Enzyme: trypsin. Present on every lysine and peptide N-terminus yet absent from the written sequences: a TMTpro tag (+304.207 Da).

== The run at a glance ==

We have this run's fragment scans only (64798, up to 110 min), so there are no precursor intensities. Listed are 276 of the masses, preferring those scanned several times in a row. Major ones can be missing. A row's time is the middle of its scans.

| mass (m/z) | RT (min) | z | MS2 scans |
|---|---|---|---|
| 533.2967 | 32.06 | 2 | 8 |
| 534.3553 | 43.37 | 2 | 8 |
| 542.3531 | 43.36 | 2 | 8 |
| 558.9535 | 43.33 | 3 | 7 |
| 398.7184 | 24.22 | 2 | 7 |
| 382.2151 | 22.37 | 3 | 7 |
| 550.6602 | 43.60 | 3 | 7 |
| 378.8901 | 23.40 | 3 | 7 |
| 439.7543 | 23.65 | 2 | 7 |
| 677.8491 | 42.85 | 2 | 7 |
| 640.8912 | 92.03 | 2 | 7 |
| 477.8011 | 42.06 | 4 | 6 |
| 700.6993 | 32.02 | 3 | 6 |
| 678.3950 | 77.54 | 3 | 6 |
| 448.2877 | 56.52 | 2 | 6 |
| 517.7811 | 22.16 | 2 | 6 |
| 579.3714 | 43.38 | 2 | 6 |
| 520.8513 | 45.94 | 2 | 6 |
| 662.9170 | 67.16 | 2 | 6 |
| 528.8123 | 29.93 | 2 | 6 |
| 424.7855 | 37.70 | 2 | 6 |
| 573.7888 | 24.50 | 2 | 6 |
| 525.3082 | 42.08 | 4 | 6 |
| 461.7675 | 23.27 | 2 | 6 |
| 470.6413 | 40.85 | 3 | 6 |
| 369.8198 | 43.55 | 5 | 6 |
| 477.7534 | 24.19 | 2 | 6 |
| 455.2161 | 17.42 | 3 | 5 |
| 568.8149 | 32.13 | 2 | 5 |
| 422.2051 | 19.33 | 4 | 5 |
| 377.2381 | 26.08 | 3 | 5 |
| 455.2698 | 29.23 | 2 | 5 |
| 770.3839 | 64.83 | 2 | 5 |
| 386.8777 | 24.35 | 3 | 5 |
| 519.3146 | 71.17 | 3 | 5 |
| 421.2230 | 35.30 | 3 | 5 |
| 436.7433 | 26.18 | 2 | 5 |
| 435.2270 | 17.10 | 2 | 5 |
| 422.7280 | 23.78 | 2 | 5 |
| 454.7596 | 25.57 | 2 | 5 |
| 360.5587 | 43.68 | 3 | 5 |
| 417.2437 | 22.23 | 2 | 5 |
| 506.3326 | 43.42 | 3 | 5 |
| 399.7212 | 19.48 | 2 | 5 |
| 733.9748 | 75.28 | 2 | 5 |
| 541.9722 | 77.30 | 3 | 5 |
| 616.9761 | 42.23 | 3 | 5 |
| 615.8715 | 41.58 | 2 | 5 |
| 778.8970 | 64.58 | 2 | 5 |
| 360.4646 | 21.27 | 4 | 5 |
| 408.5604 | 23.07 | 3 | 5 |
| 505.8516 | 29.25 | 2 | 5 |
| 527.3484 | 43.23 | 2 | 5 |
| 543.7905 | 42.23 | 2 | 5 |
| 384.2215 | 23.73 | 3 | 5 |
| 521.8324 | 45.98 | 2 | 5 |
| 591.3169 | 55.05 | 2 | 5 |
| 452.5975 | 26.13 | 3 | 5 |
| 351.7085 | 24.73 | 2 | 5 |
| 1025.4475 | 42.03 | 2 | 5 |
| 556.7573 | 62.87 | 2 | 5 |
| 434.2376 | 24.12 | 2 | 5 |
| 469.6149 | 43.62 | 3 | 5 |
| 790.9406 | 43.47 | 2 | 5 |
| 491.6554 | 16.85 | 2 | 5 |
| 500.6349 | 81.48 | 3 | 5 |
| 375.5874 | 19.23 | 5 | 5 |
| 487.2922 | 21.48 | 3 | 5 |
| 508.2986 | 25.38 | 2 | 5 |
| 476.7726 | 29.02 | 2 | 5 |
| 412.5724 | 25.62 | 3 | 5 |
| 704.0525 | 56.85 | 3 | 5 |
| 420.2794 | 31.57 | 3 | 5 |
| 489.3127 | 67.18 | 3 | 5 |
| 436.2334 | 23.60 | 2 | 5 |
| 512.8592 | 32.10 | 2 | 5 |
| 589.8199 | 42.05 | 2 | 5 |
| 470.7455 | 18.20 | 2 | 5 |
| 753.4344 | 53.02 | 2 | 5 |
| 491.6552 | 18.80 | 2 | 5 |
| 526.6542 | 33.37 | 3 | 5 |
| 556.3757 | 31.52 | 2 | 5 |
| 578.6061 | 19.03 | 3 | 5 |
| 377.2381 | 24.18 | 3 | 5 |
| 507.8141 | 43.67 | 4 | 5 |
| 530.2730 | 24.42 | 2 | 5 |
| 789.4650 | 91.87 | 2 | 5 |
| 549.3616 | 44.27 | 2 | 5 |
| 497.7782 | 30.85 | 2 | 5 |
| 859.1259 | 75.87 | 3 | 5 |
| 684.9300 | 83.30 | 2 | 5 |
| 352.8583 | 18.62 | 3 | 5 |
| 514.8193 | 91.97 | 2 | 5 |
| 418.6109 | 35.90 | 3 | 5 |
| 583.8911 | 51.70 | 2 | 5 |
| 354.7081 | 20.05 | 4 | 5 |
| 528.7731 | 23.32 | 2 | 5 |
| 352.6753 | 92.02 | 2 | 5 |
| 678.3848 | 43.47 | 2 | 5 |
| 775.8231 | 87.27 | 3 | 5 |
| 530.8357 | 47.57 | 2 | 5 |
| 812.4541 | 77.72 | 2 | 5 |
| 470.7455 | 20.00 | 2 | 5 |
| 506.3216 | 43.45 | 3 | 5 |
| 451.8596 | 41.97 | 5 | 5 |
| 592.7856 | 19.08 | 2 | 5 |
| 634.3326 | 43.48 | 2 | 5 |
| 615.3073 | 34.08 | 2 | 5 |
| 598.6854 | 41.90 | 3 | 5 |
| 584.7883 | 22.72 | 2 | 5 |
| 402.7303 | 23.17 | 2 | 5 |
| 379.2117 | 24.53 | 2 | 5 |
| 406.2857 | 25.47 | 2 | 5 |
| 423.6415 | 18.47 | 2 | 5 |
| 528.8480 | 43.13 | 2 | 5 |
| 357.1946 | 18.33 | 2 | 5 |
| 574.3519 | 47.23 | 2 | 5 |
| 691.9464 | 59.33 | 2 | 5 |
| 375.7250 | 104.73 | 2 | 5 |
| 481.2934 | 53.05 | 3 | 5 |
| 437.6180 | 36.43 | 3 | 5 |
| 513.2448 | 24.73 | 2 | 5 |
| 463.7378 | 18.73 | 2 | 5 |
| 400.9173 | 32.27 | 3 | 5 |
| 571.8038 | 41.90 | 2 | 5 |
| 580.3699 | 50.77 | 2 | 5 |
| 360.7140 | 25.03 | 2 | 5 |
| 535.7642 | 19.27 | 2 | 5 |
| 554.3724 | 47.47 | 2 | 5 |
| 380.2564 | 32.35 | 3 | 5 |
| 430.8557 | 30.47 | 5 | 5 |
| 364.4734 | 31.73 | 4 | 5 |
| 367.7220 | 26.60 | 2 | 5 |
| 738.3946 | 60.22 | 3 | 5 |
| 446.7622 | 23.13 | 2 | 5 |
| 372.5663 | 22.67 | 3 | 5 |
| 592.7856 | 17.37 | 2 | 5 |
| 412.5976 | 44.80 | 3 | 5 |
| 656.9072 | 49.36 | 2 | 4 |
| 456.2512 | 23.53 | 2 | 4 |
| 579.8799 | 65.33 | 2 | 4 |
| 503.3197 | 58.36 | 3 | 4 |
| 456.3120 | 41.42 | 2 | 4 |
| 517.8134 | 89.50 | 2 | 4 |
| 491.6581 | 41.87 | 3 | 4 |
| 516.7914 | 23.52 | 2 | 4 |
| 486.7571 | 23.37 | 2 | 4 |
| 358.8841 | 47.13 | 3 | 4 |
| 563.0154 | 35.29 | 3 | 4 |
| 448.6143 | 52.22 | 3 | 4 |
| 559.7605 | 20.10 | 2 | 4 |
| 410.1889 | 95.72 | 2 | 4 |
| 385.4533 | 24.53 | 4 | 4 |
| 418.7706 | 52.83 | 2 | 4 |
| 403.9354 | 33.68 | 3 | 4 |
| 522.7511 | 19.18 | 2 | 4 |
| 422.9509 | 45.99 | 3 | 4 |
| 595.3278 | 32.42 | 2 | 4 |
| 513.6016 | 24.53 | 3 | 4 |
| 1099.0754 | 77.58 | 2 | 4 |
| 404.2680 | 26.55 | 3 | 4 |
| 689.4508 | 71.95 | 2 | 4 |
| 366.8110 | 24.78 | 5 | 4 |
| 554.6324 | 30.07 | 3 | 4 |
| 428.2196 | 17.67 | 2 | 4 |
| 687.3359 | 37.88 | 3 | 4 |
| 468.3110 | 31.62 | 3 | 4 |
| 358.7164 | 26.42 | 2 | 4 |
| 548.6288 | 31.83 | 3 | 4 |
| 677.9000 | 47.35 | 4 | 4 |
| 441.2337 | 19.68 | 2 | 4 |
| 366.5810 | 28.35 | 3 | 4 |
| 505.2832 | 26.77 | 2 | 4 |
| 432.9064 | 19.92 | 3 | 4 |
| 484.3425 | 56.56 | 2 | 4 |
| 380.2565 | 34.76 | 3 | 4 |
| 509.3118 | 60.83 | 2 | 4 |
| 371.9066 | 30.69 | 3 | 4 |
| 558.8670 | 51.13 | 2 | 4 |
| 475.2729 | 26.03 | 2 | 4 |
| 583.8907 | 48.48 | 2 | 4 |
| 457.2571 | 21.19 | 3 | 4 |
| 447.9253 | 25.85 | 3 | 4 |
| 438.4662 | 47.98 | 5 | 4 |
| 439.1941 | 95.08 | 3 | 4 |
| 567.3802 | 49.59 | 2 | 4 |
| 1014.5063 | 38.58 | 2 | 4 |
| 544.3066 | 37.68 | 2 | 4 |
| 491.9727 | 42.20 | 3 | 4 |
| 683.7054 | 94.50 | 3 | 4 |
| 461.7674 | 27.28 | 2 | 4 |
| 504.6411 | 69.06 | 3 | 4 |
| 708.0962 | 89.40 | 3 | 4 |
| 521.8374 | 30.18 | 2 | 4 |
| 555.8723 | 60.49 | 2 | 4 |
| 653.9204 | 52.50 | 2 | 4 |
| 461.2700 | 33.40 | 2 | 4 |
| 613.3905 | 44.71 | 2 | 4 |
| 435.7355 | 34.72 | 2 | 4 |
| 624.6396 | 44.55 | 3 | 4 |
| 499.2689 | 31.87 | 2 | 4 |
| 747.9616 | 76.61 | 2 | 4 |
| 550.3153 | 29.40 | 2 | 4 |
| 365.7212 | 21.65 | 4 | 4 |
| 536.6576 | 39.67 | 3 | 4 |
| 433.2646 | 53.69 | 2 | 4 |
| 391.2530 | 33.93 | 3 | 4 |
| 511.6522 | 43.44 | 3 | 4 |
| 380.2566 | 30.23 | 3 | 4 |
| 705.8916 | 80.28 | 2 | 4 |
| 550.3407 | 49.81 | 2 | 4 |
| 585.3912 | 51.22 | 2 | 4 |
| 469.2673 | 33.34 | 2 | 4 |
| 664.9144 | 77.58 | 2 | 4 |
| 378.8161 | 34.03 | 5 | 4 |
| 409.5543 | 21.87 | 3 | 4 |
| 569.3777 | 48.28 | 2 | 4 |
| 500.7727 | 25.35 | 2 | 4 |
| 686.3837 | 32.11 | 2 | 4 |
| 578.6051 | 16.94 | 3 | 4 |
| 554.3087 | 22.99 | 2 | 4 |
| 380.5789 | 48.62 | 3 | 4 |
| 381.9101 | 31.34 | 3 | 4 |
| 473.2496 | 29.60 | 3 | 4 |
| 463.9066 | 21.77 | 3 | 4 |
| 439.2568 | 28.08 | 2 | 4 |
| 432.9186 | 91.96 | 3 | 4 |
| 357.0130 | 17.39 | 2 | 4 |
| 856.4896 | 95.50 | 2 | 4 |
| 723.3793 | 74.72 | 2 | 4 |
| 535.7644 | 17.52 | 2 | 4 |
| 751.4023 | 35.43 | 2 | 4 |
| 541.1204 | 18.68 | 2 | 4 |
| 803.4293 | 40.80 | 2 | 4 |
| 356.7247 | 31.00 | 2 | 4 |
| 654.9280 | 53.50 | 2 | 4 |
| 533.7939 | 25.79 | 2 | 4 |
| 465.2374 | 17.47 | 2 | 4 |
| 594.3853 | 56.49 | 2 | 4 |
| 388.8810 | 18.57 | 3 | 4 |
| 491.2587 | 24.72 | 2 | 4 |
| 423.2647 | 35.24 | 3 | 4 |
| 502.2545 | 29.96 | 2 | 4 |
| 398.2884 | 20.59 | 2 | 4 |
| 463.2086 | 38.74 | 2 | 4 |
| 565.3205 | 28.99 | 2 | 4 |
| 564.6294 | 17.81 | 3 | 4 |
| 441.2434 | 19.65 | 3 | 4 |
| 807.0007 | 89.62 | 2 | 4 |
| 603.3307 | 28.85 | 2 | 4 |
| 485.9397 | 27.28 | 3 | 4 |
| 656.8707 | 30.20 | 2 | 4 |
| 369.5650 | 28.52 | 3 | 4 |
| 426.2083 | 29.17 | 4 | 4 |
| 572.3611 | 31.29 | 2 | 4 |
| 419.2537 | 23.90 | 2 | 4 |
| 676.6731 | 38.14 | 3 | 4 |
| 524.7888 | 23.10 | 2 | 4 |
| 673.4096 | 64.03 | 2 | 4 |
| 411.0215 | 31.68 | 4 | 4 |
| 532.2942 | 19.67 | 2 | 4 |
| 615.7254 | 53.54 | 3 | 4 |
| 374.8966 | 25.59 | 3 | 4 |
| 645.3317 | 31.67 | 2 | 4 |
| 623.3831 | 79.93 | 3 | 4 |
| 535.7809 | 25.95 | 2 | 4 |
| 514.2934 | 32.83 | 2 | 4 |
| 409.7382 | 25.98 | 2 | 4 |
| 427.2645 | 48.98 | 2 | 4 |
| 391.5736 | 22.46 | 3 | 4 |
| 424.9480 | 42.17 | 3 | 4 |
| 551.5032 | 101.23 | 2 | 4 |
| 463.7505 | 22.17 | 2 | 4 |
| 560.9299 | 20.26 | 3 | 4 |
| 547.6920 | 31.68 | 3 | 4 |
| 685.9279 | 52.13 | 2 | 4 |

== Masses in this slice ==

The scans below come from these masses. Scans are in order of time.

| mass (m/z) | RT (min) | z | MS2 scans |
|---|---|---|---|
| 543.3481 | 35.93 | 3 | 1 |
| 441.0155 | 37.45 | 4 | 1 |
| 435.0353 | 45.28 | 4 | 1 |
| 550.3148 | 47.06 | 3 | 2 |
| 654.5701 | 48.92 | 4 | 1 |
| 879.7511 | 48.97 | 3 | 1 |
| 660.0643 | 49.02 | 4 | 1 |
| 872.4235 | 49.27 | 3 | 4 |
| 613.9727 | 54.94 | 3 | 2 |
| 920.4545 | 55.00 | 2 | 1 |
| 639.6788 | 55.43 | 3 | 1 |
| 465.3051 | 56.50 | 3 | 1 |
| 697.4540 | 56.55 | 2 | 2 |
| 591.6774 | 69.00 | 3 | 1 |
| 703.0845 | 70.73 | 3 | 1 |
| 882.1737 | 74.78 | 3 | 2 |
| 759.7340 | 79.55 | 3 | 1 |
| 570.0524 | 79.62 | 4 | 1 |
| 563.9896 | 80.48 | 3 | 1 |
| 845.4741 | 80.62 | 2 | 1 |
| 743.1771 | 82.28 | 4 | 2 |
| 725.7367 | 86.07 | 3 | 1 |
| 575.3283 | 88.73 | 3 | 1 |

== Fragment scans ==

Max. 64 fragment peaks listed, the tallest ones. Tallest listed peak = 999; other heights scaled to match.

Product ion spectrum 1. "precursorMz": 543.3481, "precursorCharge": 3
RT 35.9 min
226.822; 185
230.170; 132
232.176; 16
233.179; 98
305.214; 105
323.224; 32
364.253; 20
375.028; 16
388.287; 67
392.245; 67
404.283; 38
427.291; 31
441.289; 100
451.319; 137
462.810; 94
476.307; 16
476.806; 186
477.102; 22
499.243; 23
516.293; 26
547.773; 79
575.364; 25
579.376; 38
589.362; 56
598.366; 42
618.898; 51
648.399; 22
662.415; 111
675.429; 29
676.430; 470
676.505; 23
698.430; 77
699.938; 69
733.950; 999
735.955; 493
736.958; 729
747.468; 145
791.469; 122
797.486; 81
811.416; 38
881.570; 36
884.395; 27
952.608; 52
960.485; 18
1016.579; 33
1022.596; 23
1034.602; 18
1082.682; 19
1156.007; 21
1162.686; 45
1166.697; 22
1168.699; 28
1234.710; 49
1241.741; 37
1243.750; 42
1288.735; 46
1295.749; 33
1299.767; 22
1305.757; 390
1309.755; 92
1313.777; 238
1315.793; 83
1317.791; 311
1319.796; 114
Candidate sequences:
  SGKAPQK, 99%
Marked peaks:
| m/z | ion |
|---|---|
| 305.214 | whole tag |
| 364.253 | a1 |
| 392.245 | b1 |
| 441.289 | b3²⁺ |
| 451.319 | y1 |
| 476.806 | b4²⁺ |
| 579.376 | y2 |
| 589.362 | b6²⁺ |
| 618.898 | y6²⁺ |
| 676.430 | y3 |
| 747.468 | y4 |
| 881.570 | b3 |
| 952.608 | b4 |

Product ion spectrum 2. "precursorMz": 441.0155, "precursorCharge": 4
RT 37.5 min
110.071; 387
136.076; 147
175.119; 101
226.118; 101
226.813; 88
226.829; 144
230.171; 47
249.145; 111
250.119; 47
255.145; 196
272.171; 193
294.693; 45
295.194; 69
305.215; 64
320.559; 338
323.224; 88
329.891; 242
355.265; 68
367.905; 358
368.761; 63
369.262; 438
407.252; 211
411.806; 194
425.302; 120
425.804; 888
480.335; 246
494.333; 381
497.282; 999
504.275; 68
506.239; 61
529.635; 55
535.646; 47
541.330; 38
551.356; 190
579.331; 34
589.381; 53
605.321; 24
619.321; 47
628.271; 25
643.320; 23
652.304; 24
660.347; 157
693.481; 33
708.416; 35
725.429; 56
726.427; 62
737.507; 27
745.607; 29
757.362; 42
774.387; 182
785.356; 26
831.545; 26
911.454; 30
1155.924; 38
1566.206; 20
Candidate sequences:
  KLHNYPQPR, 99%
Marked peaks:
| m/z | ion |
|---|---|
| 110.071 | imm. H |
| 136.076 | imm. Y |
| 175.119 | y1 |
| 226.118 | int PQ |
| 249.145 | y4²⁺ |
| 255.145 | y2-NH3 |
| 272.171 | y2 |
| 305.215 | whole tag |
| 329.891 | b3³⁺ |
| 367.905 | b4³⁺ |
| 369.262 | b1²⁺ |
| 425.804 | b2²⁺ |
| 494.333 | b3²⁺ |
| 497.282 | y4 |
| 551.356 | b4²⁺ |
| 643.320 | y5-NH3 |
| 660.347 | y5 |
| 757.362 | y6-NH3 |
| 774.387 | y6 |
| 911.454 | y7 |

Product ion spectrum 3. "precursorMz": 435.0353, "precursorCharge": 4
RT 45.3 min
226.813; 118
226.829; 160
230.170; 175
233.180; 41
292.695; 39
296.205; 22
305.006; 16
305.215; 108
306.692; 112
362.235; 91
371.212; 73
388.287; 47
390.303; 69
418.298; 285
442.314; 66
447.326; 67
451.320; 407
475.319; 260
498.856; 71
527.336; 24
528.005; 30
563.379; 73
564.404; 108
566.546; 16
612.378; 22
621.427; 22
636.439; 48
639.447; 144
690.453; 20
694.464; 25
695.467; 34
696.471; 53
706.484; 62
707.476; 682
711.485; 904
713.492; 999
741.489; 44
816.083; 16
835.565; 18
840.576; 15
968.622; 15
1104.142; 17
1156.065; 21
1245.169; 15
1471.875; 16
Candidate sequences:
  GLHEIKK, 99%
Marked peaks:
| m/z | ion |
|---|---|
| 305.215 | whole tag |
| 306.692 | b3²⁺ |
| 362.235 | b1 |
| 371.212 | b4²⁺ |
| 442.314 | y2²⁺ |
| 447.326 | a2 |
| 451.320 | y1 |
| 475.319 | b2 |
| 498.856 | y3²⁺ |
| 563.379 | y4²⁺ |
| 612.378 | b3 |

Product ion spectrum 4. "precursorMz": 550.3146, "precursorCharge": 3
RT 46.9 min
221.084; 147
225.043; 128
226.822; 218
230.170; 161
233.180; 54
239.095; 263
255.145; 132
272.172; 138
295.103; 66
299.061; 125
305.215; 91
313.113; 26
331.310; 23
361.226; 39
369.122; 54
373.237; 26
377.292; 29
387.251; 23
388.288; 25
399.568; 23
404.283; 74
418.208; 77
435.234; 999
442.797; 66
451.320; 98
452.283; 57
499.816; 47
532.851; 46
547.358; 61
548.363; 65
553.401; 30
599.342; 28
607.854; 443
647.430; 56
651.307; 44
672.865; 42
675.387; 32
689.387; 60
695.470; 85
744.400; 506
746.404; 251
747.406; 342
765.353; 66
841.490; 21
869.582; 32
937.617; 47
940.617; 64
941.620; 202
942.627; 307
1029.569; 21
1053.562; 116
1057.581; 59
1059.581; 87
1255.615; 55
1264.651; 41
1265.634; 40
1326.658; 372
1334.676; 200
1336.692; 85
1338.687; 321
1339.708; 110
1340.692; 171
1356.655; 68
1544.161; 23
Candidate sequences:
  FKNTDYPR, 99%
Marked peaks:
| m/z | ion |
|---|---|
| 255.145 | y2-NH3 |
| 272.172 | y2 |
| 305.215 | whole tag |
| 418.208 | y3-NH3 |
| 435.234 | y3 |
| 442.797 | b2²⁺ |
| 452.283 | b1 |
| 499.816 | b3²⁺ |
| 607.854 | b5²⁺ |
| 651.307 | y5 |
| 689.387 | b6²⁺ |
| 765.353 | y6 |

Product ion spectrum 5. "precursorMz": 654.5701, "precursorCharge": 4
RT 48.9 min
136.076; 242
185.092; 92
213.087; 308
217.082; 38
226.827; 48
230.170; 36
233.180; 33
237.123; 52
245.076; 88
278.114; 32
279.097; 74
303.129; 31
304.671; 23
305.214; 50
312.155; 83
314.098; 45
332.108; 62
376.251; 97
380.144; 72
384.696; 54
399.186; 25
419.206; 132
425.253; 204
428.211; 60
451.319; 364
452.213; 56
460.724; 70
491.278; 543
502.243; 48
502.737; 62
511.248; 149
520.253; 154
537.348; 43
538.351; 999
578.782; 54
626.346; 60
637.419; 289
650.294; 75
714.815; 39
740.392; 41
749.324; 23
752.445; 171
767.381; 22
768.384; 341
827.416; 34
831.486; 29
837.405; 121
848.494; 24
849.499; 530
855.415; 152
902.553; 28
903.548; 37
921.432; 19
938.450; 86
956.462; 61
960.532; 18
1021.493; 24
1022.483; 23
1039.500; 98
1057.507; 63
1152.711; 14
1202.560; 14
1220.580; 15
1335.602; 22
Candidate sequences:
  ADYNSTTYDESSQPDVSK, 99%
Marked peaks:
| m/z | ion |
|---|---|
| 136.076 | imm. Y |
| 185.092 | int PD-CO |
| 213.087 | int PD |
| 217.082 | int ES |
| 245.076 | int DE |
| 278.114 | int YN |
| 279.097 | int DY |
| 303.129 | int NST |
| 305.214 | whole tag |
| 312.155 | int PDV |
| 314.098 | int DES-H2O |
| 332.108 | int DES |
| 376.251 | b1 |
| 380.144 | int TYD |
| 399.186 | int PDVS |
| 425.253 | y5²⁺ |
| 451.319 | y1 |
| 491.278 | b2 |
| 538.351 | y2 |
| 626.346 | a3 |
| 637.419 | y3 |
| 740.392 | a4 |
| 752.445 | y4 |
| 768.384 | b4 |
| 827.416 | a5 |
| 831.486 | y5-H2O |
| 837.405 | b5-H2O |
| 849.499 | y5 |
| 855.415 | b5 |
| 938.450 | b6-H2O |
| 956.462 | b6 |
| 960.532 | y6-NH3 |
| 1039.500 | b7-H2O |
| 1057.507 | b7 |
| 1202.560 | b8-H2O |
| 1220.580 | b8 |
| 1335.602 | b9 |

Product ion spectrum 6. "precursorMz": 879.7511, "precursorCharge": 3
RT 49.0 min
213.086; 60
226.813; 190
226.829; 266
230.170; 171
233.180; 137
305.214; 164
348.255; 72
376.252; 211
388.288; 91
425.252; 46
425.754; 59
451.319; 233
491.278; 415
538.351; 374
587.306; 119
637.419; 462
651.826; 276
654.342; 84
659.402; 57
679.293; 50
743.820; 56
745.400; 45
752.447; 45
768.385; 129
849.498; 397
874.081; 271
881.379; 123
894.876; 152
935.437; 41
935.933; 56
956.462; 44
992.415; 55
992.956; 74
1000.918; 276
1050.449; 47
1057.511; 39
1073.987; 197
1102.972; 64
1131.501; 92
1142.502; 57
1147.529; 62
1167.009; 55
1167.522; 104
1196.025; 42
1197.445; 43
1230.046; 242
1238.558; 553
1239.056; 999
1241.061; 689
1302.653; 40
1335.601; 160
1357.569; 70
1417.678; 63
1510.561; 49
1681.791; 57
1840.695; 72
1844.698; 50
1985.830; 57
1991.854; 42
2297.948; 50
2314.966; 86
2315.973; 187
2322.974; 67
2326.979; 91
Relative to scan 5, this peptide measures about 21.98 Da heavier. Recurring here: that scan's b7, b9, y1, y2, y3, y4, y5 and y5²⁺.
Candidate sequences:
  ADYNSTTYDESSQPDVSK with a sodium ion in place of a proton (+21.982 Da) (unlocalised), 90%
Marked peaks:
| m/z | ion |
|---|---|
| 305.214 | whole tag |
| 348.255 | a1 |
| 376.252 | b1 |
| 425.252 | y5²⁺ |
| 451.319 | y1 |
| 491.278 | b2 |
| 538.351 | y2 |
| 637.419 | y3 |
| 651.826 | y9²⁺ |
| 654.342 | b3 |
| 752.447 | y4 |
| 768.385 | b4 |
| 849.498 | y5 |
| 874.081 | prec-NH3³⁺ |
| 935.437 | y14²⁺ |
| 935.933 | y14²⁺ isotope |
| 956.462 | b6 |
| 1057.511 | b7 |
| 1073.987 | y16²⁺ |
| 1131.501 | y17²⁺ |
| 1302.653 | y9 |
| 1335.601 | b9 |
| 1417.678 | y10 |
| 1681.791 | y12 |

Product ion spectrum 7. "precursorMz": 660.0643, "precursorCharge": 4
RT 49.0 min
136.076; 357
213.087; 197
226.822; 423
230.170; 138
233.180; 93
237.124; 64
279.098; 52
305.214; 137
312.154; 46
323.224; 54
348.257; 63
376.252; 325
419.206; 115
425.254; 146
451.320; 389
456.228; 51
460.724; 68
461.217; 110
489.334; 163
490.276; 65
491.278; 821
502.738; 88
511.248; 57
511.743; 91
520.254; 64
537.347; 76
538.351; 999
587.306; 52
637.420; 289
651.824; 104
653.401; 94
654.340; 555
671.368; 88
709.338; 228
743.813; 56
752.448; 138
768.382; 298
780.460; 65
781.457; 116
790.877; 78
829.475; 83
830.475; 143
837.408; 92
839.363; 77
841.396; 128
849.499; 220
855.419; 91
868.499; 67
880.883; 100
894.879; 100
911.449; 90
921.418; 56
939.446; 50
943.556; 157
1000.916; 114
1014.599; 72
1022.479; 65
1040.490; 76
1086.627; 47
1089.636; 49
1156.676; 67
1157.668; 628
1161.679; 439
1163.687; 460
The same neutral mass as scan 6, in a different charge state and at about the same time. The peaks in common include scan 6's b4, y1, y2, y3, y4, y5, y5²⁺ and y9²⁺.
Candidate sequences:
  ADYNSTTYDESSQPDVSK + a sodium ion in place of a proton (+21.982 Da) (site open), 90%
Marked peaks:
| m/z | ion |
|---|---|
| 136.076 | imm. Y |
| 213.087 | int PD |
| 279.098 | int DY |
| 305.214 | whole tag |
| 312.154 | int PDV |
| 348.257 | a1 |
| 376.252 | b1 |
| 425.254 | y5²⁺ |
| 451.320 | y1 |
| 491.278 | b2 |
| 538.351 | y2 |
| 637.420 | y3 |
| 651.824 | y9²⁺ |
| 654.340 | b3 |
| 709.338 | y10²⁺ |
| 752.448 | y4 |
| 768.382 | b4 |
| 790.877 | y11²⁺ |
| 837.408 | b5-H2O |
| 841.396 | y12²⁺ |
| 849.499 | y5 |
| 855.419 | b5 |
| 939.446 | b6-NH3 |
| 1040.490 | b7-NH3 |

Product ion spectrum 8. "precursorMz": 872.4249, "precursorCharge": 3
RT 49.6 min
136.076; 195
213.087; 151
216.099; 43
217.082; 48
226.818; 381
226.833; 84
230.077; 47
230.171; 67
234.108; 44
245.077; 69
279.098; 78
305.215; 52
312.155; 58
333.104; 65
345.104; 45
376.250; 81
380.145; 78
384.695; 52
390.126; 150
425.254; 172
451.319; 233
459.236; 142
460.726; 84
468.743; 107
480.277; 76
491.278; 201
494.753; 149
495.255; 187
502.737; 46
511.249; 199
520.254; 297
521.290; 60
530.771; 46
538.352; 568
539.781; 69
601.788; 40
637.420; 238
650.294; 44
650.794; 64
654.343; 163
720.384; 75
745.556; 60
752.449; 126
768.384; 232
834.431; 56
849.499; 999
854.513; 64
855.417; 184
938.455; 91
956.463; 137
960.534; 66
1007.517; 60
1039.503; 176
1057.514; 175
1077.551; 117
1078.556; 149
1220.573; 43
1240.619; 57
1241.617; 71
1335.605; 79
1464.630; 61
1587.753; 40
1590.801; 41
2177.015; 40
The same neutral mass as scan 5, at another charge. The peaks in common include scan 5's b8, b9, y1, y2, y3, y4, y5 and y5²⁺.
Candidate sequences:
  ADYNSTTYDESSQPDVSK, 99%
Marked peaks:
| m/z | ion |
|---|---|
| 136.076 | imm. Y |
| 213.087 | int PD |
| 216.099 | int SQ |
| 217.082 | int ES |
| 245.077 | int DE |
| 279.098 | int DY |
| 305.215 | whole tag |
| 312.155 | int PDV |
| 376.250 | b1 |
| 380.145 | int TYD |
| 425.254 | y5²⁺ |
| 451.319 | y1 |
| 480.277 | y6-H2O²⁺ |
| 491.278 | b2 |
| 538.352 | y2 |
| 637.420 | y3 |
| 654.343 | b3 |
| 752.449 | y4 |
| 768.384 | b4 |
| 849.499 | y5 |
| 855.417 | b5 |
| 938.455 | b6-H2O |
| 956.463 | b6 |
| 960.534 | y6-NH3 |
| 1039.503 | b7-H2O |
| 1057.514 | b7 |
| 1220.573 | b8 |
| 1335.605 | b9 |

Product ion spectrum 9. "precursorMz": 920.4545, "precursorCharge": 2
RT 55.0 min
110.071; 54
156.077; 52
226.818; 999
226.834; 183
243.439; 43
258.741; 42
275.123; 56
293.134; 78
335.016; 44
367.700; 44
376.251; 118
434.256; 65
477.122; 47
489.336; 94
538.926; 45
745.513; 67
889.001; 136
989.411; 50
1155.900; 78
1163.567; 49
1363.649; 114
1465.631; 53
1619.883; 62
Candidate sequences:
  AILDSEDDAELAHH, 90%
Marked peaks:
| m/z | ion |
|---|---|
| 110.071 | imm. H |
| 156.077 | y1 |
| 275.123 | y2-H2O |
| 293.134 | y2 |
| 376.251 | b1 |
| 489.336 | b2 |
| 1163.567 | b8 |
| 1363.649 | b10 |

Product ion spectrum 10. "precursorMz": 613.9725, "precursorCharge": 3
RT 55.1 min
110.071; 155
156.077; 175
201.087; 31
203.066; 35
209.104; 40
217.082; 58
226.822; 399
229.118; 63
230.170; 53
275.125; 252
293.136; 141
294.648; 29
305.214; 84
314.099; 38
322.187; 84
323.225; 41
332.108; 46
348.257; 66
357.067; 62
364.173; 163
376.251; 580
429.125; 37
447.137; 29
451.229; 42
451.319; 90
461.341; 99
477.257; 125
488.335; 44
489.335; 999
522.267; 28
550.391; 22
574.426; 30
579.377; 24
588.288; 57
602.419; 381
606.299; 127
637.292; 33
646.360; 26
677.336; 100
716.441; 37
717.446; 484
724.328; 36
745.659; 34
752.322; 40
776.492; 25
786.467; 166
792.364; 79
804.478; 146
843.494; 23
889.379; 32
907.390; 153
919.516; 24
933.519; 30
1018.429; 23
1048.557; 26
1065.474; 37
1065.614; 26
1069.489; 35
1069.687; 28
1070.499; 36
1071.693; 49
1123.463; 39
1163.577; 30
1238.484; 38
The same neutral mass as scan 9, at another charge and at about the same time. Shared peaks include scan 9's b1, b2, b8, y1 and y2.
Candidate sequences:
  AILDSEDDAELAHH, 99%
Marked peaks:
| m/z | ion |
|---|---|
| 110.071 | imm. H |
| 156.077 | y1 |
| 201.087 | int AE |
| 203.066 | int DS |
| 209.104 | int AH |
| 217.082 | int SE |
| 229.118 | int LD |
| 275.125 | y2-H2O |
| 293.136 | y2 |
| 294.648 | y5-H2O²⁺ |
| 305.214 | whole tag |
| 314.099 | int DSE-H2O |
| 322.187 | int LAH |
| 332.108 | int DSE |
| 348.257 | a1 |
| 364.173 | y3 |
| 376.251 | b1 |
| 447.137 | int DSED |
| 451.229 | int ELAH |
| 461.341 | a2 |
| 477.257 | y4 |
| 489.335 | b2 |
| 574.426 | a3 |
| 588.288 | y5-H2O |
| 602.419 | b3 |
| 606.299 | y5 |
| 677.336 | y6 |
| 717.446 | b4 |
| 786.467 | b5-H2O |
| 792.364 | y7 |
| 804.478 | b5 |
| 889.379 | y8-H2O |
| 907.390 | y8 |
| 933.519 | b6 |
| 1018.429 | y9-H2O |
| 1048.557 | b7 |
| 1123.463 | y10 |
| 1163.577 | b8 |
| 1238.484 | y11 |

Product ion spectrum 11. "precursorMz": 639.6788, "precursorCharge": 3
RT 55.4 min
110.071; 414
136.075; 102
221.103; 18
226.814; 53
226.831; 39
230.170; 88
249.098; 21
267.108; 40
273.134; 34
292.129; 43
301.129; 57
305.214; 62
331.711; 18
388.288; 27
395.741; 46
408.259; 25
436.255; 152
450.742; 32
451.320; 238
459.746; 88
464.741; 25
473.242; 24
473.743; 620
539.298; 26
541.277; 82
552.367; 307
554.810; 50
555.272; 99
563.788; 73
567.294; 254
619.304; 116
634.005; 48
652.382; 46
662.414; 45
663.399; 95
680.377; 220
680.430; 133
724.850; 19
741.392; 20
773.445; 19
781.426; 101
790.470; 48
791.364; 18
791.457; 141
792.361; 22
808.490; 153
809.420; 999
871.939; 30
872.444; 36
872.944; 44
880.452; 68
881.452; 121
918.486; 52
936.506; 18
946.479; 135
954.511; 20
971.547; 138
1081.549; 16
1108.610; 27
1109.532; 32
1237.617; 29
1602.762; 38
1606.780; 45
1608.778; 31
Candidate sequences:
  MMLEHYQQTK, 99%
Marked peaks:
| m/z | ion |
|---|---|
| 110.071 | imm. H |
| 136.075 | imm. Y |
| 249.098 | int EH-H2O |
| 267.108 | int EH |
| 273.134 | int HY-CO |
| 292.129 | int YQ |
| 301.129 | int HY |
| 305.214 | whole tag |
| 331.711 | y3-H2O²⁺ |
| 395.741 | y4-H2O²⁺ |
| 408.259 | a1 |
| 436.255 | b1 |
| 451.320 | y1 |
| 464.741 | b5-H2O²⁺ |
| 473.743 | b5²⁺ |
| 539.298 | a2 |
| 552.367 | y2 |
| 554.810 | y6²⁺ |
| 555.272 | b6²⁺ |
| 567.294 | b2 |
| 619.304 | b7²⁺ |
| 634.005 | prec-NH3³⁺ |
| 652.382 | a3 |
| 662.414 | y3-H2O |
| 663.399 | y3-NH3 |
| 680.377 | b3 |
| 680.430 | y3 |
| 724.850 | b9-H2O²⁺ |
| 741.392 | y9²⁺ |
| 781.426 | a4 |
| 790.470 | y4-H2O |
| 791.457 | y4-NH3 |
| 808.490 | y4 |
| 809.420 | b4 |
| 918.486 | a5 |
| 946.479 | b5 |
| 954.511 | y5-NH3 |
| 971.547 | y5 |
| 1081.549 | a6 |
| 1108.610 | y6 |
| 1109.532 | b6 |

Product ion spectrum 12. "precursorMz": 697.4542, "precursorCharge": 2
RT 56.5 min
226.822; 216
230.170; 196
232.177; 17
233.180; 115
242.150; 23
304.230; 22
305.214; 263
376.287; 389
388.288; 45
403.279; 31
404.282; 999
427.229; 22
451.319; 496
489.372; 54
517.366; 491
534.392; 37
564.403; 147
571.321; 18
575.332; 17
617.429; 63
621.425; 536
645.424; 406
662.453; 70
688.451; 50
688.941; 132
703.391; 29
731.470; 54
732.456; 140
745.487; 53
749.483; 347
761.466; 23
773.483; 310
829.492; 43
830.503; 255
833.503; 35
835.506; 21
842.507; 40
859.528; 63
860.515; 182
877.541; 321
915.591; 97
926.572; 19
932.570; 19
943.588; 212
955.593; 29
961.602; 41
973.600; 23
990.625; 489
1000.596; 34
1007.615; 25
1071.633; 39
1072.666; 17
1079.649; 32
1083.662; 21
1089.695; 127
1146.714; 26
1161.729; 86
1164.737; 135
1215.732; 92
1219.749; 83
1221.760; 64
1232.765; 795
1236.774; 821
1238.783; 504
Candidate sequences:
  VIQQGLK, 99%
Marked peaks:
| m/z | ion |
|---|---|
| 242.150 | int IQ |
| 305.214 | whole tag |
| 376.287 | a1 |
| 404.282 | b1 |
| 427.229 | int IQQG |
| 451.319 | y1 |
| 489.372 | a2 |
| 517.366 | b2 |
| 564.403 | y2 |
| 617.429 | a3 |
| 621.425 | y3 |
| 645.424 | b3 |
| 688.451 | prec-H2O²⁺ |
| 688.941 | prec-NH3²⁺ |
| 731.470 | y4-H2O |
| 732.456 | y4-NH3 |
| 745.487 | a4 |
| 749.483 | y4 |
| 773.483 | b4 |
| 830.503 | b5 |
| 860.515 | y5-NH3 |
| 877.541 | y5 |
| 915.591 | a6 |
| 943.588 | b6 |
| 973.600 | y6-NH3 |
| 990.625 | y6 |

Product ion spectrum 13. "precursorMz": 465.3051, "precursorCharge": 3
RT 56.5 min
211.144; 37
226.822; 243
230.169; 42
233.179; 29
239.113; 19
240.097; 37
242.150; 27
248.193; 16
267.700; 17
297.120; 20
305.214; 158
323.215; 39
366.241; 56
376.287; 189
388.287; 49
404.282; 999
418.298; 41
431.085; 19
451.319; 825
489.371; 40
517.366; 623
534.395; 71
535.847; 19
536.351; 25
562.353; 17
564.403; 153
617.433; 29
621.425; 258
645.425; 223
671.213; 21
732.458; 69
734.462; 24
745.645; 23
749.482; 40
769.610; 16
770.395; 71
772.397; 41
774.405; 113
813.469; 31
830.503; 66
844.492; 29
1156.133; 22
Same neutral mass as scan 12, in a different charge state and at about the same time. The peaks in common include scan 12's b1, b2, b3, b5, y1, y2, y3 and y4.
Candidate sequences:
  VIQQGLK, 99%
Marked peaks:
| m/z | ion |
|---|---|
| 242.150 | int IQ |
| 305.214 | whole tag |
| 376.287 | a1 |
| 404.282 | b1 |
| 451.319 | y1 |
| 489.371 | a2 |
| 517.366 | b2 |
| 564.403 | y2 |
| 617.433 | a3 |
| 621.425 | y3 |
| 645.425 | b3 |
| 732.458 | y4-NH3 |
| 749.482 | y4 |
| 830.503 | b5 |

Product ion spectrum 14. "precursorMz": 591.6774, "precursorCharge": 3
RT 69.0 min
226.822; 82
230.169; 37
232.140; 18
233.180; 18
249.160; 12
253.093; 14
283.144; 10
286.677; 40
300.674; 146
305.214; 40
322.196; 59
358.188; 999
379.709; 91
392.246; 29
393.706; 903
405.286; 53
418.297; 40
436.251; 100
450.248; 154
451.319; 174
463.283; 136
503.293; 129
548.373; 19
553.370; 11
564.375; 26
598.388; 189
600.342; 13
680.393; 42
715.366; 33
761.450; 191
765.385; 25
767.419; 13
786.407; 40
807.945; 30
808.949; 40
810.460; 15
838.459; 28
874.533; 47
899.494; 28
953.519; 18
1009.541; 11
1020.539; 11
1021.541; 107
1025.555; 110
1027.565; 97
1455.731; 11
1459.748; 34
Candidate sequences:
  SAHDALIYFK, 99%
Marked peaks:
| m/z | ion |
|---|---|
| 253.093 | int HD |
| 300.674 | b3²⁺ |
| 305.214 | whole tag |
| 358.188 | b4²⁺ |
| 392.246 | b1 |
| 393.706 | b5²⁺ |
| 450.248 | b6²⁺ |
| 451.319 | y1 |
| 463.283 | b2 |
| 598.388 | y2 |
| 600.342 | b3 |
| 715.366 | b4 |
| 761.450 | y3 |
| 786.407 | b5 |
| 874.533 | y4 |
| 899.494 | b6 |
Further peaks fit a co-eluting peptide: IFDSALGR [z=2] - y2 232.140, y5 503.293, b3 680.393, y7 765.385, b5 838.459

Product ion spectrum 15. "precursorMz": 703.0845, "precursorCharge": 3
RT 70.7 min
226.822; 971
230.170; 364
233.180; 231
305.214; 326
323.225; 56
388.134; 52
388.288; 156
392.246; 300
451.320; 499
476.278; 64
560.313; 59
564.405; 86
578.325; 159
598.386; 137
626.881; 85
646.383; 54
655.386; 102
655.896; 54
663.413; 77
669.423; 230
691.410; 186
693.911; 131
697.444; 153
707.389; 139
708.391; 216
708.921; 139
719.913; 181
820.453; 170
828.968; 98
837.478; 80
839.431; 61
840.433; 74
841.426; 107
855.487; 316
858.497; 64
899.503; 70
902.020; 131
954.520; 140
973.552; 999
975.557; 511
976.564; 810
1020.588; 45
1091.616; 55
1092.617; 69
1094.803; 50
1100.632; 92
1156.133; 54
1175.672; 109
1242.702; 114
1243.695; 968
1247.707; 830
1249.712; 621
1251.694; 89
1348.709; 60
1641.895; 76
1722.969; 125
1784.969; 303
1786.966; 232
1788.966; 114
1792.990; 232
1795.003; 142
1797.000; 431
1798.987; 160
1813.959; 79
Candidate sequences:
  SWIEKGEAFK, 99%
Marked peaks:
| m/z | ion |
|---|---|
| 305.214 | whole tag |
| 392.246 | b1 |
| 451.320 | y1 |
| 560.313 | b2-H2O |
| 578.325 | b2 |
| 598.386 | y2 |
| 626.881 | b5²⁺ |
| 646.383 | b6-H2O²⁺ |
| 655.386 | b6²⁺ |
| 663.413 | a3 |
| 669.423 | y3 |
| 691.410 | b3 |
| 708.921 | y7²⁺ |
| 719.913 | b7²⁺ |
| 820.453 | b4 |
| 828.968 | b9²⁺ |
| 837.478 | y5-H2O |
| 855.487 | y5 |
| 858.497 | y9²⁺ |

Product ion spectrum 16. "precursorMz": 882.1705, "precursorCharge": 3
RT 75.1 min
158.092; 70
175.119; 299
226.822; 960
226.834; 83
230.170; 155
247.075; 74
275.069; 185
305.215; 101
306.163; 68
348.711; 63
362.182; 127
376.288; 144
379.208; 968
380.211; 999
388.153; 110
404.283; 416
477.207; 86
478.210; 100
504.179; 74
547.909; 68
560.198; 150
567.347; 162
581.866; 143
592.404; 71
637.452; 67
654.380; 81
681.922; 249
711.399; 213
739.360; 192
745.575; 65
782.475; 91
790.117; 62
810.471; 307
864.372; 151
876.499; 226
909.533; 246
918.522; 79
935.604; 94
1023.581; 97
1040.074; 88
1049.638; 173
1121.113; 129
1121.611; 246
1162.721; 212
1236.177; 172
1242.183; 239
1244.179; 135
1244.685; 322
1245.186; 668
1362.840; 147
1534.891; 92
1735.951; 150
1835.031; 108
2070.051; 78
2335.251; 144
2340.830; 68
Candidate sequences:
  VYSGVVNSGDTVLNSVKAAR, 99%
Marked peaks:
| m/z | ion |
|---|---|
| 158.092 | y1-NH3 |
| 175.119 | y1 |
| 305.215 | whole tag |
| 376.288 | a1 |
| 404.283 | b1 |
| 567.347 | b2 |
| 581.866 | y8²⁺ |
| 654.380 | b3 |
| 681.922 | y10²⁺ |
| 711.399 | b4 |
| 782.475 | a5 |
| 810.471 | b5 |
| 876.499 | prec-NH3³⁺ |
| 909.533 | b6 |
| 935.604 | y6 |
| 1023.581 | b7 |
| 1049.638 | y7 |
| 1121.113 | y19²⁺ |
| 1121.611 | y19²⁺ isotope |
| 1162.721 | y8 |
| 1362.840 | y10 |
| 1534.891 | y12 |
| 1735.951 | y14 |
| 1835.031 | y15 |

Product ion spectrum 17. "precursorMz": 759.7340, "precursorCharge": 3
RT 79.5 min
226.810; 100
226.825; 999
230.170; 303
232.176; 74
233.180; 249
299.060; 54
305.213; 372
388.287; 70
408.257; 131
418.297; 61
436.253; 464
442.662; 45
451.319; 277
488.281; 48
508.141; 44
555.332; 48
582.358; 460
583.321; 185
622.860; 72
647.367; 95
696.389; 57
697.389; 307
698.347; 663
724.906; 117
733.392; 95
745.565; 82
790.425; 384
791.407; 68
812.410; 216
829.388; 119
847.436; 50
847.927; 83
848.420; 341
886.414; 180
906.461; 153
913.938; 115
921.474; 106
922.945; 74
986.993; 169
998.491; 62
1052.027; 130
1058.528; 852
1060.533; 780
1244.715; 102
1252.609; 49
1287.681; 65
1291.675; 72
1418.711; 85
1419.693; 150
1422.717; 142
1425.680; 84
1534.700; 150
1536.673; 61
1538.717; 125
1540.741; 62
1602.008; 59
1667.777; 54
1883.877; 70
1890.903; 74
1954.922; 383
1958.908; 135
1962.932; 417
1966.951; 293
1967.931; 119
Candidate sequences:
  MFDMGFKDDMK, 99%
Marked peaks:
| m/z | ion |
|---|---|
| 305.213 | whole tag |
| 408.257 | a1 |
| 436.253 | b1 |
| 451.319 | y1 |
| 555.332 | a2 |
| 582.358 | y2 |
| 583.321 | b2 |
| 622.860 | y5²⁺ |
| 696.389 | y6²⁺ |
| 697.389 | y3 |
| 698.347 | b3 |
| 724.906 | y7²⁺ |
| 733.392 | b7²⁺ |
| 790.425 | y8²⁺ |
| 812.410 | y4 |
| 829.388 | b4 |
| 848.420 | b9²⁺ |
| 886.414 | b5 |
| 913.938 | b10²⁺ |
| 921.474 | y10²⁺ |
| 1244.715 | y5 |

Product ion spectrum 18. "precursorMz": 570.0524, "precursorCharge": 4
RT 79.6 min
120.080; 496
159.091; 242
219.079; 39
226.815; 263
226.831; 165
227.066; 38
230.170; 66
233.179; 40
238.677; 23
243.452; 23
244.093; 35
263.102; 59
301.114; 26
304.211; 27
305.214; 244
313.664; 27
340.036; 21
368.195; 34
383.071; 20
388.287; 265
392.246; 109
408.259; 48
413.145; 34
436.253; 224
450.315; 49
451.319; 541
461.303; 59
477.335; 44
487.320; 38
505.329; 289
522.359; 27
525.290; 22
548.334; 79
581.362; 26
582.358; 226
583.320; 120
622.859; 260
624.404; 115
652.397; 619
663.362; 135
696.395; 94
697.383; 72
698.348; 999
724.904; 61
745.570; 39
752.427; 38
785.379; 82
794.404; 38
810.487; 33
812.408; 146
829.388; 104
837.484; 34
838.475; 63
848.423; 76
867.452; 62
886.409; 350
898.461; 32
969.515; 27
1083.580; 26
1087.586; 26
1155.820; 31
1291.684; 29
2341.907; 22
The same neutral mass as scan 17, in a different charge state and at about the same time. Shared peaks include scan 17's b9²⁺, y1, y2, y3, y4, y5²⁺, y6²⁺ and y7²⁺.
Candidate sequences:
  MFDMGFKDDMK, 99%
Marked peaks:
| m/z | ion |
|---|---|
| 120.080 | imm. F |
| 263.102 | int FD |
| 305.214 | whole tag |
| 408.259 | a1 |
| 436.253 | b1 |
| 451.319 | y1 |
| 548.334 | int KD |
| 582.358 | y2 |
| 583.320 | b2 |
| 622.859 | y5²⁺ |
| 663.362 | int KDD |
| 696.395 | y6²⁺ |
| 697.383 | y3 |
| 698.348 | b3 |
| 724.904 | y7²⁺ |
| 752.427 | int GFKD |
| 794.404 | y4-H2O |
| 812.408 | y4 |
| 829.388 | b4 |
| 848.423 | b9²⁺ |
| 886.409 | b5 |

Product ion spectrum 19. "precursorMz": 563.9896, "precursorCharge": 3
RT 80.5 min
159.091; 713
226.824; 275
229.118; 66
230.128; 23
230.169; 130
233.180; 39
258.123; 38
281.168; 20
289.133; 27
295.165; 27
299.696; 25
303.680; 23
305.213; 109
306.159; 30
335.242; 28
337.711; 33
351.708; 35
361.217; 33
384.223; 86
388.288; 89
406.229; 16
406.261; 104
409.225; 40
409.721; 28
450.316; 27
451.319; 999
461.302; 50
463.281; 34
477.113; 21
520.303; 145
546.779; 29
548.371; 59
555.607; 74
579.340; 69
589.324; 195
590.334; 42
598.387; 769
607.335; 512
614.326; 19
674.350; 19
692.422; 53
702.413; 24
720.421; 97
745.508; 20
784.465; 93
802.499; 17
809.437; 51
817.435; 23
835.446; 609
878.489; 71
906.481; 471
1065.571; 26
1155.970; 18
Candidate sequences:
  TGGSLDAWFK, 90%
Marked peaks:
| m/z | ion |
|---|---|
| 159.091 | imm. W |
| 229.118 | int LD |
| 230.128 | int AW-CO |
| 258.123 | int AW |
| 299.696 | y2²⁺ |
| 305.213 | whole tag |
| 384.223 | y3-NH3²⁺ |
| 406.261 | b1 |
| 451.319 | y1 |
| 463.281 | b2 |
| 520.303 | b3 |
| 579.340 | a4 |
| 589.324 | b4-H2O |
| 598.387 | y2 |
| 607.335 | b4 |
| 692.422 | a5 |
| 702.413 | b5-H2O |
| 720.421 | b5 |
| 784.465 | y3 |
| 817.435 | b6-H2O |
| 835.446 | b6 |
| 878.489 | a7 |
| 906.481 | b7 |

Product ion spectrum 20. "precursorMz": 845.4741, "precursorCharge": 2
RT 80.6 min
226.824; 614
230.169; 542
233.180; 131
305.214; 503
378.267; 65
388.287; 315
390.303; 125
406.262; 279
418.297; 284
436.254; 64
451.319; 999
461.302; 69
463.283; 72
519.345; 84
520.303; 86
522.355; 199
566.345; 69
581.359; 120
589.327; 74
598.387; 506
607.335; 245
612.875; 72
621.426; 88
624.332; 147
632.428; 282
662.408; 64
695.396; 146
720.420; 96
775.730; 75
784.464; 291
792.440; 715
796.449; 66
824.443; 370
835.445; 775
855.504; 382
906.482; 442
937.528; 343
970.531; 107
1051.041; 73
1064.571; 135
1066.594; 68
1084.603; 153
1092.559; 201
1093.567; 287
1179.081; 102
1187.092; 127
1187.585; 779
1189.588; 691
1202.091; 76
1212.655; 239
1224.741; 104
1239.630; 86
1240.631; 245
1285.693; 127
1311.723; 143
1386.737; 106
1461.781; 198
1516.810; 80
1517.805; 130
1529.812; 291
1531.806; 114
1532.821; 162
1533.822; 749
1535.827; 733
The same neutral mass as scan 19, in a different charge state and at about the same time. Recurring here: that scan's b3, b4, b5, b6, b7, y1, y2 and y3.
Candidate sequences:
  TGGSLDAWFK, 99%
Marked peaks:
| m/z | ion |
|---|---|
| 305.214 | whole tag |
| 378.267 | a1 |
| 406.262 | b1 |
| 451.319 | y1 |
| 463.283 | b2 |
| 520.303 | b3 |
| 581.359 | y2-NH3 |
| 589.327 | b4-H2O |
| 598.387 | y2 |
| 607.335 | b4 |
| 720.420 | b5 |
| 784.464 | y3 |
| 835.445 | b6 |
| 855.504 | y4 |
| 906.482 | b7 |
| 970.531 | y5 |
| 1064.571 | a8 |
| 1066.594 | y6-NH3 |
| 1092.559 | b8 |
| 1239.630 | b9 |
Further peaks fit a co-eluting peptide: LYNEIFQVKPEDK [z=3] - y2 566.345, y4 792.440, b4 824.443, b5 937.528, b6 1084.603, b7 1212.655, y5 1224.741, b8 1311.723

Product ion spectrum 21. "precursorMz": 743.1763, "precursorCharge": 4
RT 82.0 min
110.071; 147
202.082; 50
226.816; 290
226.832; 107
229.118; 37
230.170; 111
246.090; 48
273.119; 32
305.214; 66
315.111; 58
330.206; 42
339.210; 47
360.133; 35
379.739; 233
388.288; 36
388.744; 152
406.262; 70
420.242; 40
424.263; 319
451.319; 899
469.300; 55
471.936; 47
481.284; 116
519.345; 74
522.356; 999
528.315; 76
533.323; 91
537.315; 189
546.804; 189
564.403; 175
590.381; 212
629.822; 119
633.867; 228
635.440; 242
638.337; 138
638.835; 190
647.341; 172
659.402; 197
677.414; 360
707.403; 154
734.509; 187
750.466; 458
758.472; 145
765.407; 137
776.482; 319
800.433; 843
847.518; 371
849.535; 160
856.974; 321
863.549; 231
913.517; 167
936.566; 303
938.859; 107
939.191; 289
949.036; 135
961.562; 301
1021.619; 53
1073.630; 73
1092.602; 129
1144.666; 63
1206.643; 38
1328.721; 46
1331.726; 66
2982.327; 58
Candidate sequences:
  KEASAGNFADLLAHSDGLIK, 99%
Marked peaks:
| m/z | ion |
|---|---|
| 110.071 | imm. H |
| 305.214 | whole tag |
| 451.319 | y1 |
| 469.300 | b3²⁺ |
| 528.315 | y7-H2O²⁺ |
| 537.315 | y7²⁺ |
| 564.403 | y2 |
| 633.867 | b7²⁺ |
| 707.403 | b8²⁺ |
| 734.509 | y4 |
| 800.433 | b10²⁺ |
| 849.535 | y5 |
| 856.974 | b11²⁺ |
| 913.517 | b12²⁺ |
| 936.566 | y6 |
| 949.036 | b13²⁺ |
| 1073.630 | y7 |
| 1144.666 | y8 |
Further peaks fit a co-eluting peptide: TLASVANMNSALDIAK [z=3] - b2 519.345, y2 522.356, b3 590.381, y3 635.440, b4 677.414, y4 750.466, b5 776.482, b6 847.518, y5 863.549, b7 961.562, y7 1021.619, b8 1092.602, b9 1206.643

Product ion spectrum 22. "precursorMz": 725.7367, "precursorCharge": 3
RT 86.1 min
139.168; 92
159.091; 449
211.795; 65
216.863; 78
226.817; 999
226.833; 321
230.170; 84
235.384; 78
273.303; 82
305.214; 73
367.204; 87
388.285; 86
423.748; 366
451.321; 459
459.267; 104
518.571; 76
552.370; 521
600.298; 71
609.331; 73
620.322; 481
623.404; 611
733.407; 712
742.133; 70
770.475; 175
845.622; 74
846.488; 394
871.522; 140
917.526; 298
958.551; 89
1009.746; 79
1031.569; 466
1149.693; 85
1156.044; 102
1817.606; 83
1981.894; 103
Candidate sequences:
  GEEILANWSTFATK, 99%
Marked peaks:
| m/z | ion |
|---|---|
| 159.091 | imm. W |
| 305.214 | whole tag |
| 451.321 | y1 |
| 552.370 | y2 |
| 620.322 | b3 |
| 623.404 | y3 |
| 733.407 | b4 |
| 770.475 | y4 |
| 846.488 | b5 |
| 871.522 | y5 |
| 917.526 | b6 |
| 958.551 | y6 |
| 1031.569 | b7 |

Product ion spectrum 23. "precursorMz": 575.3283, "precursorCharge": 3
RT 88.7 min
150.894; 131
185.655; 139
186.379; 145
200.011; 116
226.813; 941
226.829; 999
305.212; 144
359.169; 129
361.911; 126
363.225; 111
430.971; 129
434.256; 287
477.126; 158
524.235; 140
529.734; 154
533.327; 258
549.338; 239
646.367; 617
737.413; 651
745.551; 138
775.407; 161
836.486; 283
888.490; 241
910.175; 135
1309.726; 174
Candidate sequences:
  EVFGVLEPFNIR, 99%
Marked peaks:
| m/z | ion |
|---|---|
| 305.212 | whole tag |
| 359.169 | int PFN |
| 434.256 | b1 |
| 533.327 | b2 |
| 646.367 | y5 |
| 737.413 | b4 |
| 775.407 | y6 |
| 836.486 | b5 |
| 888.490 | y7 |

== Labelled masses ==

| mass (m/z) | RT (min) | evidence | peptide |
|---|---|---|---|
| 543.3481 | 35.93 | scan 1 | SGKAPQK |
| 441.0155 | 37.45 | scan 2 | KLHNYPQPR |
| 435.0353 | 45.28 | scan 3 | GLHEIKK |
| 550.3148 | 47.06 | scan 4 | FKNTDYPR |
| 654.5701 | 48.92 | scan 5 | ADYNSTTYDESSQPDVSK |
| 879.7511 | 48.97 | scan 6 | ADYNSTTYDESSQPDVSK, carrying a sodium ion in place of a proton (+21.982 Da) at an undetermined site |
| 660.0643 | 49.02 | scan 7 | ADYNSTTYDESSQPDVSK, carrying a sodium ion in place of a proton (+21.982 Da) at an undetermined site |
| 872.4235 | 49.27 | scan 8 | ADYNSTTYDESSQPDVSK |
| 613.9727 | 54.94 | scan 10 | AILDSEDDAELAHH |
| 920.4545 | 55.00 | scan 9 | AILDSEDDAELAHH |
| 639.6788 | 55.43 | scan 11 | MMLEHYQQTK |
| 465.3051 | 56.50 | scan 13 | VIQQGLK |
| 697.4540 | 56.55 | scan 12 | VIQQGLK |
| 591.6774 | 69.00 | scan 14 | SAHDALIYFK |
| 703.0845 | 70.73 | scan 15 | SWIEKGEAFK |
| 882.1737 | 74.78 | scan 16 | VYSGVVNSGDTVLNSVKAAR |
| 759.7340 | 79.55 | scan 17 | MFDMGFKDDMK |
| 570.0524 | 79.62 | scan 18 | MFDMGFKDDMK |
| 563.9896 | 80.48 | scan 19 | TGGSLDAWFK |
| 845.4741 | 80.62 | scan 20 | TGGSLDAWFK |
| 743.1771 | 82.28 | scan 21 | KEASAGNFADLLAHSDGLIK |
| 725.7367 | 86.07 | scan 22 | GEEILANWSTFATK |
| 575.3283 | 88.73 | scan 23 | EVFGVLEPFNIR |